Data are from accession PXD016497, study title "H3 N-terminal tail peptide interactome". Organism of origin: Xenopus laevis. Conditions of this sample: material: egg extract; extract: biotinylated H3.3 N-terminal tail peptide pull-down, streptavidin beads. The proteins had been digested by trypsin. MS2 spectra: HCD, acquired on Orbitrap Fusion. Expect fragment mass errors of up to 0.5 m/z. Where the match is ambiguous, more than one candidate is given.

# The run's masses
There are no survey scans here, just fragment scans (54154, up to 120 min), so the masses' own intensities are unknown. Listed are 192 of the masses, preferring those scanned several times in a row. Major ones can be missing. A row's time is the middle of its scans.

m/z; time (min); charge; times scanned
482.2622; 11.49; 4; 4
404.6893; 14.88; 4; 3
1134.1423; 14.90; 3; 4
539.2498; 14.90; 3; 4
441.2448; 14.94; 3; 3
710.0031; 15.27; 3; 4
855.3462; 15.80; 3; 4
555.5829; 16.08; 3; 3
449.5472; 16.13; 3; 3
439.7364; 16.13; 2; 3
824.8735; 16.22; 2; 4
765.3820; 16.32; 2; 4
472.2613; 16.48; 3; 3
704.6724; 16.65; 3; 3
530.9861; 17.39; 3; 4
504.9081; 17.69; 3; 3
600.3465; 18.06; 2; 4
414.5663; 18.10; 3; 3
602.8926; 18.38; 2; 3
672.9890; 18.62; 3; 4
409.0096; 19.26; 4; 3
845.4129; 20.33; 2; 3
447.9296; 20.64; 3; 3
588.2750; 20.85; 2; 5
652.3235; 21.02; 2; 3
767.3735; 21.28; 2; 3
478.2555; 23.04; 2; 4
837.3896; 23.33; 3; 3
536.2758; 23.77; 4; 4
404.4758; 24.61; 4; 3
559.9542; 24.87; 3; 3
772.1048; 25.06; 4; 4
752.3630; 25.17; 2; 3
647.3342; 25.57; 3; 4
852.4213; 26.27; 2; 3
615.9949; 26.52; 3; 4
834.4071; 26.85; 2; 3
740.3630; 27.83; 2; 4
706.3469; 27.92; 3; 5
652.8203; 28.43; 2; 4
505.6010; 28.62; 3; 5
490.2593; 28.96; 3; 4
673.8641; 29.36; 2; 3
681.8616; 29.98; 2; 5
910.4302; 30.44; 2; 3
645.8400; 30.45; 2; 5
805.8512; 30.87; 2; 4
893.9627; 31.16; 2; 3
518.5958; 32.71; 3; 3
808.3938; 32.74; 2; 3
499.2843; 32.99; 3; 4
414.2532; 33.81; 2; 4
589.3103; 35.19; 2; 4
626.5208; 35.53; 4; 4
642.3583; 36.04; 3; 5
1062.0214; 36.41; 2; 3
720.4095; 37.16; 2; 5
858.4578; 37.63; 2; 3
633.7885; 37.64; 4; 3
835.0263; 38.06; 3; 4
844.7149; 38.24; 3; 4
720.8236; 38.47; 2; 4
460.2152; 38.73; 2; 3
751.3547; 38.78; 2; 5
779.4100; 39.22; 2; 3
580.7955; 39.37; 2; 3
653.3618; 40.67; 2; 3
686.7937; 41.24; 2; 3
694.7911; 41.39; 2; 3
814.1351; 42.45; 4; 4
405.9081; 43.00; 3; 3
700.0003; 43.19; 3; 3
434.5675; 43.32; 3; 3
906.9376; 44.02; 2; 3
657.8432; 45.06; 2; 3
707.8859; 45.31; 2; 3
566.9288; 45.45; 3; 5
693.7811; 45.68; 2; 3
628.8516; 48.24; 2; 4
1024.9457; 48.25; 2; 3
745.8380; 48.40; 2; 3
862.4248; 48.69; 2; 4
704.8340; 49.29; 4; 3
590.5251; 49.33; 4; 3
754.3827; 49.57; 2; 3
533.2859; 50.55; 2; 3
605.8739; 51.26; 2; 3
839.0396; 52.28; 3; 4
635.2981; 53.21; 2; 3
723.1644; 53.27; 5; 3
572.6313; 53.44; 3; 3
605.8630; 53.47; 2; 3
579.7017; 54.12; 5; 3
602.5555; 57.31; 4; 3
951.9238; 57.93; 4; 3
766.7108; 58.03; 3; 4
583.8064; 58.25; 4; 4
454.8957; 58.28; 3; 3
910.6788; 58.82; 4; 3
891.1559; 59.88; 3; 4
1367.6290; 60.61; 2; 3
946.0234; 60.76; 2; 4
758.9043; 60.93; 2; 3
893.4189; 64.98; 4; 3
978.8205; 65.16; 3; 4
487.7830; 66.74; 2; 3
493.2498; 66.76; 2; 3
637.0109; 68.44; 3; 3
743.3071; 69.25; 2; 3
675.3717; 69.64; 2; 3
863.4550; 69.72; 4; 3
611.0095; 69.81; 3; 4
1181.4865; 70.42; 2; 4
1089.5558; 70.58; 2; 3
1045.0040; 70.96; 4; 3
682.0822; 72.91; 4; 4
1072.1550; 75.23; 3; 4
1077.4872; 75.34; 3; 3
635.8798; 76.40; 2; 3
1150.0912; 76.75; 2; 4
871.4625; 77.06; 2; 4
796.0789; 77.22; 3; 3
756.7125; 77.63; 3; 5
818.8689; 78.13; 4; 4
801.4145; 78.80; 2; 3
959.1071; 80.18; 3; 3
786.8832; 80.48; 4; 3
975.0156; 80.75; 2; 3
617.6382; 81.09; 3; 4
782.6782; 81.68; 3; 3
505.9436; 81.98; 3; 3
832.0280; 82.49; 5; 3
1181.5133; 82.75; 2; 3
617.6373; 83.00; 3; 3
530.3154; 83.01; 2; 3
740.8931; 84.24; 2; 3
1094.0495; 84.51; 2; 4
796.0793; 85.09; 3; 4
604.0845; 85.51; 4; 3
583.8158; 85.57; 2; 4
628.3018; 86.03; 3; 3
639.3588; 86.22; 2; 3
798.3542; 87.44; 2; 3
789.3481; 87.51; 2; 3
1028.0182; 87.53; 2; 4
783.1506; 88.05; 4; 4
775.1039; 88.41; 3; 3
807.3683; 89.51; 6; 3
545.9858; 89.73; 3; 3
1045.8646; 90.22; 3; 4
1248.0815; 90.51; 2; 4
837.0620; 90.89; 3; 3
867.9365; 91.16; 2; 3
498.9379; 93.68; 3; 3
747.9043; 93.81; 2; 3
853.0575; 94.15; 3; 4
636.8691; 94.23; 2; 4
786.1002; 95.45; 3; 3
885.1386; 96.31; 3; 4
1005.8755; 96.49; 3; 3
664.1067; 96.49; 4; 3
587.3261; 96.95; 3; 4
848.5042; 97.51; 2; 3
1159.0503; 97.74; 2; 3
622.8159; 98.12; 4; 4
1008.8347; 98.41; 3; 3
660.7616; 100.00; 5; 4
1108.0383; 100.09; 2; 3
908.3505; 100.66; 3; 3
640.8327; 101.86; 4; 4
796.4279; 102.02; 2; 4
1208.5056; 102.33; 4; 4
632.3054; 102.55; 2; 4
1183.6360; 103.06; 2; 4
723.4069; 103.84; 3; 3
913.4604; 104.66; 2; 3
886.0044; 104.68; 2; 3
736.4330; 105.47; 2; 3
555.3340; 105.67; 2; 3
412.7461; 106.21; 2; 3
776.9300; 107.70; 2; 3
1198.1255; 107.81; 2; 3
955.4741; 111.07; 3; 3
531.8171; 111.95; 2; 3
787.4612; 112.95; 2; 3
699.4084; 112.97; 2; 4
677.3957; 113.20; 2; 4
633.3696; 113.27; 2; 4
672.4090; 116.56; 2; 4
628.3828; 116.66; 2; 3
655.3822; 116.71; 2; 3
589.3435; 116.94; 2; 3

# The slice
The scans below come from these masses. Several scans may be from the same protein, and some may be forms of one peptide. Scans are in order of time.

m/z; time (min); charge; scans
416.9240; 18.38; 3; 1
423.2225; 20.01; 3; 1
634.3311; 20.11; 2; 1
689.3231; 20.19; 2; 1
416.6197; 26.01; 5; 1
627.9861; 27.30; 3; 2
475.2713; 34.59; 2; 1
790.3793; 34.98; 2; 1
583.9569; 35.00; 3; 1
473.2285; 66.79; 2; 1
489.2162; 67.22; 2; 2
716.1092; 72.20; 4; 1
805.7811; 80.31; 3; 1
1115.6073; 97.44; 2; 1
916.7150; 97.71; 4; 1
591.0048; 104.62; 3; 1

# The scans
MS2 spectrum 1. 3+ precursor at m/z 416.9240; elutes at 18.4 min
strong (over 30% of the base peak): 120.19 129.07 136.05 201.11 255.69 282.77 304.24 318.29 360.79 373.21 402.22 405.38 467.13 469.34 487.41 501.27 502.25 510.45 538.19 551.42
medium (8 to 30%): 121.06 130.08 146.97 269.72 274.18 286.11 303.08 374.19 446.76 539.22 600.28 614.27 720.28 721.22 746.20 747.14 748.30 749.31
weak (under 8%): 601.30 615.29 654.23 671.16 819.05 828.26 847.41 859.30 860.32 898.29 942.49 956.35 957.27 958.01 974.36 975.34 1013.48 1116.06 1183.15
Interpretation: FYRAPIVVRK
Estimated confidence: 99%
Other candidates: none close
Protein: TRPM8 channel-associated factor homolog (LOC108711268, A0A1L8GZZ1)
Fragment annotation: immonium F 120.19 | y1-H2O 129.07 | immonium Y 136.05 | y1 146.97 | b4 2+ 269.72 | y2-NH3 286.11 | y2 303.08 | b5 2+ 318.29 | y3 402.22 | b3 467.13 | y4 501.27 | y4 13C 502.25 | b4 538.19 | b4 13C 539.22 | y9 2+ 551.42 | y5 614.27 | y5 13C 615.29 | b6 748.30 | b6 13C 749.31 | b7 847.41

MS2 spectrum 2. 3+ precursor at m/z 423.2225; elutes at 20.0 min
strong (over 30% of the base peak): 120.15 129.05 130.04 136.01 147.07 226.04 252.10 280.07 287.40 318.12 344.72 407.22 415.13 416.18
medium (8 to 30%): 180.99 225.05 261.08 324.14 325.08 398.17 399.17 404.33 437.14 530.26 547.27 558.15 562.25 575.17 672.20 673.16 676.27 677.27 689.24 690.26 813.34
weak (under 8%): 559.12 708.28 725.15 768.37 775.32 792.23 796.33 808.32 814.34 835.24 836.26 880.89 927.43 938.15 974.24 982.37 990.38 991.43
Interpretation: QNVLHNFPGNK
Estimated confidence: 99%
Other candidates: none close
Protein: TRPM8 channel-associated factor homolog (LOC108711268, A0A1L8GZZ1)
Fragment annotation: immonium F 120.15 | y1-H2O 129.05 | y1 147.07 | b2-H2O 225.05 | b2-NH3 226.04 | y2 261.08 | y3 318.12 | b3-H2O 324.14 | b6-H2O 2+ 344.72 | y7 2+ 407.22 | y4 415.13 | y4 13C 416.18 | b4-H2O 437.14 | y5 562.25 | y6 676.27 | y6 13C 677.27 | b6-NH3 689.24 | b6-NH3 13C 690.26 | y7-NH3 796.33 | y7 813.34 | y7 13C 814.34 | b7-H2O 835.24 | b7-NH3 836.26

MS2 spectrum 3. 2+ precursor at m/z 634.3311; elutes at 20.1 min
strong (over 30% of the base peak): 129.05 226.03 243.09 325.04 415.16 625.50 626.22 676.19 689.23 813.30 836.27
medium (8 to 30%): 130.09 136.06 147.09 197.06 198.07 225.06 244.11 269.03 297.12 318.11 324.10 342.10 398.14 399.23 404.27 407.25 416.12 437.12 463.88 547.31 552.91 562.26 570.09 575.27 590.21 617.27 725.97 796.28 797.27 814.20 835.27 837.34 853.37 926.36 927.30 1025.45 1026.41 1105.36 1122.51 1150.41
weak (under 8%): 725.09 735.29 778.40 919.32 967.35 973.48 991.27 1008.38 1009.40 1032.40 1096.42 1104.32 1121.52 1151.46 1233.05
Same neutral mass as scan 2, in a different charge state and at about the same time. The peaks in common include scan 2's y1, y3, y4, y5, y6, y7 and y7 2+.
Interpretation: QNVLHNFPGNK
Estimated confidence: 99%
Other candidates: none close
Protein: TRPM8 channel-associated factor homolog (LOC108711268, A0A1L8GZZ1)
Fragment annotation: y1-H2O 129.05 | y1 147.09 | b2-H2O 225.06 | b2-NH3 226.03 | b2 or y2-H2O 243.09 | y3 318.11 | b3-H2O 324.10 | b3-NH3 325.04 | b3 342.10 | y4-NH3 398.14 | y7 2+ 407.25 | y4 415.16 | y4 13C 416.12 | b4-H2O 437.12 | y8 2+ 463.88 | y5 562.26 | b5-NH3 575.27 | precursor-H2O 2+ 625.50 | precursor-NH3 2+ 626.22 | y6 676.19 | b6-NH3 689.23 | y7-NH3 796.28 | y7 813.30 | y7 13C 814.20 | b7-H2O 835.27 | b7 853.37 | y8 926.36 | y8 13C 927.30 | y9-NH3 1008.38 | y9 1025.45 | y9 13C 1026.41 | b10-NH3 1104.32 | b10 1121.52 | y10-NH3 1122.51

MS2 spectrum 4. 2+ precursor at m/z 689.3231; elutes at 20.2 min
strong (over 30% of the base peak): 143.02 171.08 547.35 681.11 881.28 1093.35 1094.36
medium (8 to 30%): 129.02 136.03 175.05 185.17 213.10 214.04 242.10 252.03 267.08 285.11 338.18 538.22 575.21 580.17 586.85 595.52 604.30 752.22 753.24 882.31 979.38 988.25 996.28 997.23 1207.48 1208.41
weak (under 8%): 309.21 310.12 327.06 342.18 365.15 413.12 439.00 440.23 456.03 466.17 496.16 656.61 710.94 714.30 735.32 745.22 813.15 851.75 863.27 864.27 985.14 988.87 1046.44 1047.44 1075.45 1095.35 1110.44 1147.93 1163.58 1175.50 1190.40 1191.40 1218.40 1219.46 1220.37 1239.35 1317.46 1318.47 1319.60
Interpretation: AVNPDEATNQYR
Estimated confidence: 99%
Other candidates: none close
Protein: TRPM8 channel-associated factor homolog (LOC108711268, A0A1L8GZZ1)
Fragment annotation: immonium Y 136.03 | a2 143.02 | b2 171.08 | y1 175.05 | b3-H2O 267.08 | b3 285.11 | y2 338.18 | b4-NH3 365.15 | y3 466.17 | y9-H2O 2+ 538.22 | y9 2+ 547.35 | y4 580.17 | y10 2+ 604.30 | y5 681.11 | y6-NH3 735.32 | y6 752.22 | y6 13C 753.24 | y7-H2O 863.27 | y7 881.28 | y7 13C 882.31 | y8-NH3 979.38 | y8 996.28 | y8 13C 997.23 | y9-H2O 1075.45 | y9 1093.35 | y9 13C 1094.36 | a11 1175.50 | y10-NH3 1190.40 | y10-NH3 13C 1191.40 | y10 1207.48 | y10 13C 1208.41

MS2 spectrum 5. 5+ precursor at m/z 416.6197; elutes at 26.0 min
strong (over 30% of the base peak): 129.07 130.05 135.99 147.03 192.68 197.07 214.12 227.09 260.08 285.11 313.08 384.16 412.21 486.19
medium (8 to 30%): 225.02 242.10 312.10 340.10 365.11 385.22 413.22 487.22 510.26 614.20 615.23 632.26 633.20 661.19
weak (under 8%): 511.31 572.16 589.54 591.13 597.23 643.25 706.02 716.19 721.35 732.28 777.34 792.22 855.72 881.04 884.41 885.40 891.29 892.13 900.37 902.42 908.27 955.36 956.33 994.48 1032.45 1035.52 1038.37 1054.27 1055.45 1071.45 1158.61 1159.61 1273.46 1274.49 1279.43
Interpretation: GRVVVASHDSYMYKPELK
Estimated confidence: 99%
Other candidates: none close
Protein: TRPM8 channel-associated factor homolog (LOC108711268, A0A1L8GZZ1)
Fragment annotation: y1-H2O 129.07 | immonium Y 135.99 | y1 147.03 | b2 214.12 | y2-H2O 242.10 | y2 260.08 | a3 285.11 | b3 313.08 | a4 384.16 | b4 412.21 | y4 486.19 | y4 13C 487.22 | y15 3+ 589.54 | y5-NH3 597.23 | y5 614.20 | y11 2+ 706.02 | y6 777.34 | y7-NH3 891.29 | y7-NH3 13C 892.13 | y7 908.27 | y8 1071.45 | y10 1273.46 | y10 13C 1274.49

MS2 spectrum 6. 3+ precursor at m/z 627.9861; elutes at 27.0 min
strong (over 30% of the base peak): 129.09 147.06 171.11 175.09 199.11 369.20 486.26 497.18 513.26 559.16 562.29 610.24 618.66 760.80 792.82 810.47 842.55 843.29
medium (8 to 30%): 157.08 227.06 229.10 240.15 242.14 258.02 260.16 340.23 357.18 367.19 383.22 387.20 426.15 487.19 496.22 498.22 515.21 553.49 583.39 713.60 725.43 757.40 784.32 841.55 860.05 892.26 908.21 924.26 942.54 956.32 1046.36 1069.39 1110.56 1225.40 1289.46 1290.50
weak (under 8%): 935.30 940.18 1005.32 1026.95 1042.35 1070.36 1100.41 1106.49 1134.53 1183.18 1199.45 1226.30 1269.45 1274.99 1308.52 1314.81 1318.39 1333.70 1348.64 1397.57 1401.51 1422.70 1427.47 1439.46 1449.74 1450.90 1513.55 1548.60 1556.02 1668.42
Relative to scan 5, the neutral mass is about 197.13 Da lighter. Recurring here: that scan's y1, y2 and y4.
Interpretation: VVVASHDSYM(ox)YKPELK
Estimated confidence: 99%
Other candidates: none close
Protein: TRPM8 channel-associated factor homolog (LOC108711268, A0A1L8GZZ1)
Fragment annotation: y1-H2O 129.09 | y1 147.06 | a2 171.11 | b2 199.11 | y2-H2O 242.14 | y2 260.16 | b4 369.20 | y4 486.26 | y4 13C 487.19 | b10 2+ 553.49 | y14 3+ 562.29 | y11 2+ 713.60 | y12 2+ 757.40 | y13-NH3 2+ or y13-H2O 2+ 784.32 | y13 2+ 792.82 | y14 2+ 842.55 | y15 2+ 892.26 | y7 924.26 | y10 1289.46 | y10 13C 1290.50 | y12 1513.55

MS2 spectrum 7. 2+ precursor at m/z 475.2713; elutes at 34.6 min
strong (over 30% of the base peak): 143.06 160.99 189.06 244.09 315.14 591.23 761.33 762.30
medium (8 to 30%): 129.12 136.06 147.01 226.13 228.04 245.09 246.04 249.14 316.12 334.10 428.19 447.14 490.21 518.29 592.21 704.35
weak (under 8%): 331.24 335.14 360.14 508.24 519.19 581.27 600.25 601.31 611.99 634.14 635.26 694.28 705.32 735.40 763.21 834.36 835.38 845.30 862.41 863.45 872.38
Interpretation: STGLYLAPK
Estimated confidence: 99%
Other candidates: none close
Protein: TRPM8 channel-associated factor homolog (LOC108711268, A0A1L8GZZ1)
Fragment annotation: y1-H2O 129.12 | immonium Y 136.06 | y1 147.01 | a2 160.99 | b2 189.06 | y2-H2O 226.13 | b3-H2O 228.04 | y2 244.09 | b3 246.04 | y3 315.14 | y4 428.19 | y5 591.23 | y5 13C 592.21 | b6 635.26 | y6 704.35 | y7 761.33 | y8 862.41

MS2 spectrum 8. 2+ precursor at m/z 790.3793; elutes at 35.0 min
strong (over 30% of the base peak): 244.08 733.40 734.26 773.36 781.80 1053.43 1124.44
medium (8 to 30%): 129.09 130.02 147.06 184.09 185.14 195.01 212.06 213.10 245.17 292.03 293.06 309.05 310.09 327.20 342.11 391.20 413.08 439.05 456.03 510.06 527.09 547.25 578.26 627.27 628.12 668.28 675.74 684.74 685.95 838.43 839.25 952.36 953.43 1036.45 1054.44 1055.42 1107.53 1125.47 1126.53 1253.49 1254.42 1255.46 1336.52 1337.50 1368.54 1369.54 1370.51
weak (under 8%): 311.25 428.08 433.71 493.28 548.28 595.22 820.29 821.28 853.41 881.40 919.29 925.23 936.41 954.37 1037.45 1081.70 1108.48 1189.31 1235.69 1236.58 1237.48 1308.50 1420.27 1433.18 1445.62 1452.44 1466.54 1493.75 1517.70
Interpretation: NPDEATNQYRFPK
Estimated confidence: 99%
Other candidates: none close
Protein: TRPM8 channel-associated factor homolog (LOC108711268, A0A1L8GZZ1)
Fragment annotation: y1-H2O 129.09 | y1 147.06 | a2 184.09 | b2-NH3 195.01 | b2 212.06 | y2 244.08 | b3-H2O 309.05 | b3-NH3 310.09 | y3 391.20 | a4 428.08 | b4-NH3 439.05 | b4 456.03 | b5-NH3 510.06 | b5 527.09 | y4 547.25 | y4 13C 548.28 | b10 2+ 595.22 | y10 2+ 627.27 | y11-H2O 2+ 675.74 | y11 2+ 684.74 | y12 2+ 733.40 | y6-H2O 820.29 | y6-NH3 821.28 | y6 838.43 | y6 13C 839.25 | y7 952.36 | y7 13C 953.43 | y8-NH3 1036.45 | y8-NH3 13C 1037.45 | y8 1053.43 | y8 13C 1054.44 | y9-NH3 1107.53 | y9-NH3 13C 1108.48 | y9 1124.44 | y9 13C 1125.47 | b10 1189.31 | y10-NH3 1236.58 | y10-NH3 13C 1237.48 | y10 1253.49 | y10 13C 1254.42 | a11 1308.50 | b11 1336.52 | b11 13C 1337.50 | y11 1368.54

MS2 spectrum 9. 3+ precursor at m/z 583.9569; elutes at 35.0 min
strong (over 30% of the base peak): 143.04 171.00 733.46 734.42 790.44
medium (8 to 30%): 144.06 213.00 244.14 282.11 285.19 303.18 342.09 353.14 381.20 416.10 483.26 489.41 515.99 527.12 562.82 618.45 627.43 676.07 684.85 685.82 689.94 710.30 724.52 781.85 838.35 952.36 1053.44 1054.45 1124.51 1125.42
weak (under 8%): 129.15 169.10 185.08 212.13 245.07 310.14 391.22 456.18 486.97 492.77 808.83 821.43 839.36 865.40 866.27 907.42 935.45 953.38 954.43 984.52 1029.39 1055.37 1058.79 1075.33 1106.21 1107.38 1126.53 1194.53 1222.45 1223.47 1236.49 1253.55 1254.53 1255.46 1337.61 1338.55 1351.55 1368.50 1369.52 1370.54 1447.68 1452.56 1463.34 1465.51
Against scan 8, the neutral mass is about 170.10 Da heavier. Recurring here: scan 8's y7, y8, y9, y10, y10 2+, y11, y11 2+ and y12 2+.
Interpretation: AVNPDEATNQYRFPK
Estimated confidence: 99%
Other candidates: none close
Protein: TRPM8 channel-associated factor homolog (LOC108711268, A0A1L8GZZ1)
Fragment annotation: a2 143.04 | b2 171.00 | y2 244.14 | b3 285.19 | y3 391.22 | y12 3+ 489.41 | y8 2+ or y13 3+ 527.12 | y9 2+ 562.82 | y10-H2O 2+ 618.45 | y10 2+ 627.43 | y11 2+ 684.85 | y5 710.30 | y12 2+ 733.46 | y13-NH3 2+ or y13-H2O 2+ 781.85 | y13 2+ 790.44 | y6-NH3 821.43 | y6 838.35 | y6 13C 839.36 | y7 952.36 | y7 13C 953.38 | y8 1053.44 | y8 13C 1054.45 | y9 1124.51 | y10-NH3 1236.49 | y10 1253.55 | y10 13C 1254.53 | y11-NH3 1351.55 | y11 1368.50 | y11 13C 1369.52 | y12-H2O 1447.68 | y12 1465.51

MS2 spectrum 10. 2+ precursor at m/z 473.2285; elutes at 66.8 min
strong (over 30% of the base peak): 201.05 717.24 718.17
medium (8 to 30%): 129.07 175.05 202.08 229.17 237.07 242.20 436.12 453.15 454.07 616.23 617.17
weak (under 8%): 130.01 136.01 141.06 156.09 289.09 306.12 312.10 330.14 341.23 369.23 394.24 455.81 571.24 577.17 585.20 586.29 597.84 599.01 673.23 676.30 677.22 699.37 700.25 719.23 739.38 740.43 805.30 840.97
Interpretation: DITYFMR
Estimated confidence: 98%
Other candidates: none close
Protein: TRPM8 channel-associated factor homolog (LOC108711268, A0A1L8GZZ1)
Fragment annotation: immonium Y 136.01 | y1 175.05 | a2 201.05 | b2 229.17 | y2-NH3 289.09 | y2 306.12 | b3-H2O 312.10 | b3 330.14 | y3-NH3 436.12 | y3 453.15 | y4 616.23 | y5-H2O 699.37 | y5 717.24

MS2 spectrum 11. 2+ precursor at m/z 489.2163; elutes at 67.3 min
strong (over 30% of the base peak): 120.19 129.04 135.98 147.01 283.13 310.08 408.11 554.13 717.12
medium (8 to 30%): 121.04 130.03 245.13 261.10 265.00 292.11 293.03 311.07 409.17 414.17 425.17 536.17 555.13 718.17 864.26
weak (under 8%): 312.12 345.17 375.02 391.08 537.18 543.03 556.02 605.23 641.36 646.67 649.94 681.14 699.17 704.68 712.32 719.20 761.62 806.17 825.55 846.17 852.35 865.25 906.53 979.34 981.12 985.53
Interpretation: (ac)-AFYEDYK
Estimated confidence: 99%
Other candidates: none close
Protein: TRPM8 channel-associated factor homolog (LOC108711268, A0A1L8GZZ1)
Fragment annotation: y1-H2O 129.04 | immonium Y 135.98 | y1 147.01 | b2 261.10 | y2-H2O 292.11 | y2 310.08 | y3-NH3 408.11 | y3-NH3 13C 409.17 | y3 425.17 | y4-H2O 536.17 | y4 554.13 | y4 13C 555.13 | y5-H2O 699.17 | y5 717.12 | y5 13C 718.17 | y6 864.26 | y6 13C 865.25

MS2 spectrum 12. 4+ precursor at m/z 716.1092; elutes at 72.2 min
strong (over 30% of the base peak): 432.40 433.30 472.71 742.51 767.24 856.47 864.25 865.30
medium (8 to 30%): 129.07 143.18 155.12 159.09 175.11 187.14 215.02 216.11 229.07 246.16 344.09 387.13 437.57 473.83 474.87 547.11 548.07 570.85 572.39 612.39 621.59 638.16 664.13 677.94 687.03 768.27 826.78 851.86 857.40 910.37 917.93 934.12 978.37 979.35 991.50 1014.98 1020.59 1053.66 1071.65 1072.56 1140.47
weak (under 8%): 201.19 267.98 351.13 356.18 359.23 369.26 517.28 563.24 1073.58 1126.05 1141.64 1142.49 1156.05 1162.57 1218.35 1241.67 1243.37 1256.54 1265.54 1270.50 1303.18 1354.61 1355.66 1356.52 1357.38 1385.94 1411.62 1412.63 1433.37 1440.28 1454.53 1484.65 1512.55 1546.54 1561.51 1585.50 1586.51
Interpretation: KNIMEKEPAVTIEIDATNPGYDAWR
Estimated confidence: 98%
Other candidates: none close
Protein: TRPM8 channel-associated factor homolog (LOC108711268, A0A1L8GZZ1)
Fragment annotation: immonium W 159.09 | y1 175.11 | a2 215.02 | y2-NH3 344.09 | b3 356.18 | y3 432.40 | b7 2+ 437.57 | y4 547.11 | b10 2+ 570.85 | b11 2+ 621.59 | b12 2+ 677.94 | b13 2+ 742.51 | y6 767.24 | y6 13C 768.27 | b15 2+ 856.47 | y7 864.25 | y7 13C 865.30 | y8 978.37 | y8 13C 979.35 | b10 1140.47 | b10 13C 1141.64 | b11 1241.67 | y11 1265.54 | b12 1354.61

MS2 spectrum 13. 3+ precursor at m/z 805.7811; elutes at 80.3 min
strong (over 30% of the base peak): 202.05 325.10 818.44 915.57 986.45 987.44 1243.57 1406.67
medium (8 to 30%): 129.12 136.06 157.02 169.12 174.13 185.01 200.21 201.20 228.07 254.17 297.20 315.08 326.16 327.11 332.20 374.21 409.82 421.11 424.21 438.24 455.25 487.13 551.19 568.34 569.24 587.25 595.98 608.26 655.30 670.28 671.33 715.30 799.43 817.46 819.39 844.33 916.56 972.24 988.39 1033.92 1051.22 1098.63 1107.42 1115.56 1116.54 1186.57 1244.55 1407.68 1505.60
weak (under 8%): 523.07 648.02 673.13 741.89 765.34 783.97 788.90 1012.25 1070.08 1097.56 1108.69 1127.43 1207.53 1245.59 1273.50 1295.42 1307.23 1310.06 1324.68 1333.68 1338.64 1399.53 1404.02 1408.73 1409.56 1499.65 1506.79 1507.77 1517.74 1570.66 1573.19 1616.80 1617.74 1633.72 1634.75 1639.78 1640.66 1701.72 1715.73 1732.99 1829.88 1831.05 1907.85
Interpretation: SNLGTIPVQVYGAEPAPIYIKGK
Estimated confidence: 99%
Other candidates: none close
Protein: TRPM8 channel-associated factor homolog (LOC108711268, A0A1L8GZZ1)
Fragment annotation: y1-H2O 129.12 | immonium Y 136.06 | b2-NH3 185.01 | b2 202.05 | b3 315.08 | y3 332.20 | b11 2+ 587.25 | y5 608.26 | a7 655.30 | b14 2+ 715.30 | b8-NH3 765.34 | b16 2+ 799.43 | y15 2+ 817.46 | y7 818.44 | y7 13C 819.39 | y17 2+ 915.57 | y18 2+ 972.24 | y9 986.45 | y9 13C 987.44 | y20 2+ 1051.22 | y21-H2O 2+ or y10-NH3 1098.63 | y21 2+ 1107.42 | y10 1115.56 | y10 13C 1116.54 | y11 1186.57 | y12 1243.57 | y12 13C 1244.55 | y13 1406.67 | y13 13C 1407.68 | y15-NH3 1616.80 | y15-NH3 13C 1617.74 | y15 1633.72 | y15 13C 1634.75 | y16 1732.99 | y17 1829.88

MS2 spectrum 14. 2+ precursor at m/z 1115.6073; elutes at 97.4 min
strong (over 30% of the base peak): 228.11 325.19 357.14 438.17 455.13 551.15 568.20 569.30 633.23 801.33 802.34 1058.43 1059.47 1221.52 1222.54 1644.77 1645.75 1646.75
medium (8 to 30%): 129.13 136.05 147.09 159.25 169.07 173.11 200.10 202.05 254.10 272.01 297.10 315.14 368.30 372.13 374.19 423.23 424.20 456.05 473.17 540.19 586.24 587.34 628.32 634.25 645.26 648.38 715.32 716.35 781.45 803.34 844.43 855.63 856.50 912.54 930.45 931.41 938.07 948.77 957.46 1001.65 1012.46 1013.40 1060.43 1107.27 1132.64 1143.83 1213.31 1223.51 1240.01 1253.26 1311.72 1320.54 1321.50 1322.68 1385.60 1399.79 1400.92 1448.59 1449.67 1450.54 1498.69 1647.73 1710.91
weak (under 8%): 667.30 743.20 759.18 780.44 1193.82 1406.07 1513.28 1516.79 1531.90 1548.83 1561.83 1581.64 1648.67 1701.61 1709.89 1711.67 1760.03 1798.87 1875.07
Compared with scan 13, this peptide measures about 185.12 Da lighter. Recurring here: that scan's b2 and b3. Moved by the same mass: scan 13's y3 to 147.09 (y1 here), y5 to 423.23 (y3 here), y7 to 633.23 (y5 here), y9 to 801.33 (y7 here), y10 to 930.45 (y8 here).
Interpretation: SNLGTIPVQVYGAEPAPIYIK
Estimated confidence: 99%
Other candidates: none close
Protein: TRPM8 channel-associated factor homolog (LOC108711268, A0A1L8GZZ1)
Fragment annotation: immonium Y 136.05 | y1 147.09 | b2 202.05 | b3-H2O 297.10 | b3 315.14 | b4 372.13 | y3 423.23 | b5-H2O 455.13 | b5 473.17 | b6-H2O 568.20 | b6 586.24 | y5 633.23 | y7 801.33 | y7 13C 802.34 | y8 930.45 | y8 13C 931.41 | y10 1058.43 | y10 13C 1059.47 | y11 1221.52 | y11 13C 1222.54 | y12 1320.54 | y13 1448.59 | y13 13C 1449.67 | a15 1498.69 | y15 1644.77 | y15 13C 1645.75

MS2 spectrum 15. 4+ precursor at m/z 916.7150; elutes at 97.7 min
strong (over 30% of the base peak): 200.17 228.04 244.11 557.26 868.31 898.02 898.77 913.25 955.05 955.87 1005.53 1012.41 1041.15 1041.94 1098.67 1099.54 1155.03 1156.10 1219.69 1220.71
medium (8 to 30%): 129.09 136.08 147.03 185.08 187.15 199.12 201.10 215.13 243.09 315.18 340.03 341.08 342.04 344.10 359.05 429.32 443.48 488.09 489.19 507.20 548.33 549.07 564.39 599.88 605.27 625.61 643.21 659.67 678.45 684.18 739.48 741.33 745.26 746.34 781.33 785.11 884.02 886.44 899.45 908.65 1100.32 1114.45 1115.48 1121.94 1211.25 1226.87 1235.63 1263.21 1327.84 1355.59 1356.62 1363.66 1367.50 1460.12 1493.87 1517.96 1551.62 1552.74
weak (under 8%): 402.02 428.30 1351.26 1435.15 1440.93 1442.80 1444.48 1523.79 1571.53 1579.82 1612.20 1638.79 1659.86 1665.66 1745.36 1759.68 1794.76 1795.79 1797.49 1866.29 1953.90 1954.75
Compared with scan 7, this peptide measures about 2714.30 Da heavier. Recurring here: scan 7's y1, y2, y3 and y4.
Interpretation: NIMEKEPAVTIEIDATNPGYDAWRSTGLYLAPK
Estimated confidence: 99%
Other candidates: none close
Protein: TRPM8 channel-associated factor homolog (LOC108711268, A0A1L8GZZ1)
Fragment annotation: y1-H2O 129.09 | immonium Y 136.08 | y1 147.03 | a2 200.17 | b2 228.04 | y2 244.11 | y3 315.18 | b3-H2O 341.08 | b3-NH3 342.04 | b3 359.05 | y4 428.30 | b4 488.09 | b9 2+ 507.20 | b10 2+ 557.26 | b12 2+ 678.45 | y13 2+ 739.48 | b6 745.26 | b6 13C 746.34 | y16 2+ 898.02 | b8 913.25 | y17 2+ 955.05 | y18 2+ 1005.53 | b9 or b19 2+ 1012.41 | y19 2+ 1041.15 | y20 2+ 1098.67 | y21 2+ 1155.03 | y22 2+ 1219.69 | b12 1355.59 | y27 2+ 1460.12 | y29-H2O 2+ 1579.82 | b32 2+ 1759.68 | y16 1794.76 | y16 13C 1795.79

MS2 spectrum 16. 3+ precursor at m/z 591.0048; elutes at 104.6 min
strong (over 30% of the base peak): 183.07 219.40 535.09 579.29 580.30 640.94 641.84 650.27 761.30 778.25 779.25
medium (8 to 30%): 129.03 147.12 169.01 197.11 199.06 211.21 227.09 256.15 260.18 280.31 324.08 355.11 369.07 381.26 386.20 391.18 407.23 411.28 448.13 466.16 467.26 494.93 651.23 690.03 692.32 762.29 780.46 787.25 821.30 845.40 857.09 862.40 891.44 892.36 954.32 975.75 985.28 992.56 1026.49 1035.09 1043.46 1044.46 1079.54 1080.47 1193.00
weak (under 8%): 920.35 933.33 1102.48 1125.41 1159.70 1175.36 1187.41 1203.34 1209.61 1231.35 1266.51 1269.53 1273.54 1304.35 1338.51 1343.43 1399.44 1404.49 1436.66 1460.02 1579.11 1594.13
Interpretation: LPASPIISTIQDQFIK
Estimated confidence: 99%
Other candidates: none close
Protein: TRPM8 channel-associated factor homolog (LOC108711268, A0A1L8GZZ1)
Fragment annotation: y1-H2O 129.03 | y1 147.12 | a2 183.07 | b2 211.21 | y2 260.18 | b4 369.07 | b8-H2O 2+ 381.26 | y3 407.23 | b5-H2O 448.13 | b5 466.16 | y4 535.09 | b6 579.29 | b6 13C 580.30 | y5 650.27 | b7 692.32 | y6-NH3 or b8-H2O 761.30 | y6 778.25 | y6 13C 779.25 | b9-H2O 862.40 | y7 891.44 | y7 13C 892.36 | y8 992.56 | y9 1079.54 | y9 13C 1080.47

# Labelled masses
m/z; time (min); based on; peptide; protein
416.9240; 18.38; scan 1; FYRAPIVVRK; TRPM8 channel-associated factor homolog (A0A1L8GZZ1)
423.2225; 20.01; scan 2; QNVLHNFPGNK; TRPM8 channel-associated factor homolog (A0A1L8GZZ1)
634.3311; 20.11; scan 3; QNVLHNFPGNK; TRPM8 channel-associated factor homolog (A0A1L8GZZ1)
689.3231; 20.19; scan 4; AVNPDEATNQYR; TRPM8 channel-associated factor homolog (A0A1L8GZZ1)
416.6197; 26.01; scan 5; GRVVVASHDSYMYKPELK; TRPM8 channel-associated factor homolog (A0A1L8GZZ1)
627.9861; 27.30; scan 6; VVVASHDSYM(ox)YKPELK; TRPM8 channel-associated factor homolog (A0A1L8GZZ1)
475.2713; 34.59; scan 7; STGLYLAPK; TRPM8 channel-associated factor homolog (A0A1L8GZZ1)
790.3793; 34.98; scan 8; NPDEATNQYRFPK; TRPM8 channel-associated factor homolog (A0A1L8GZZ1)
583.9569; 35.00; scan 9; AVNPDEATNQYRFPK; TRPM8 channel-associated factor homolog (A0A1L8GZZ1)
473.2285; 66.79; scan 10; DITYFMR; TRPM8 channel-associated factor homolog (A0A1L8GZZ1)
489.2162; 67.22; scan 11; (ac)-AFYEDYK; TRPM8 channel-associated factor homolog (A0A1L8GZZ1)
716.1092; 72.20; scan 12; KNIMEKEPAVTIEIDATNPGYDAWR; TRPM8 channel-associated factor homolog (A0A1L8GZZ1)
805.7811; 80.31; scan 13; SNLGTIPVQVYGAEPAPIYIKGK; TRPM8 channel-associated factor homolog (A0A1L8GZZ1)
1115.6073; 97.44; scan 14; SNLGTIPVQVYGAEPAPIYIK; TRPM8 channel-associated factor homolog (A0A1L8GZZ1)
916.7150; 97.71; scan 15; NIMEKEPAVTIEIDATNPGYDAWRSTGLYLAPK; TRPM8 channel-associated factor homolog (A0A1L8GZZ1)
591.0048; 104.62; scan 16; LPASPIISTIQDQFIK; TRPM8 channel-associated factor homolog (A0A1L8GZZ1)

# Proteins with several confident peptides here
- Scans 1, 2, 3, 4, 5, 6, 7, 8, 9, 10, 11, 12, 13, 14, 15 and 16: 15 peptides of TRPM8 channel-associated factor homolog (LOC108711268, A0A1L8GZZ1). These scans cover residues 2-8, 162-172, 261-278, 398-412, 441-463, 505-538, 571-580 and 606-628 of its 904 residues.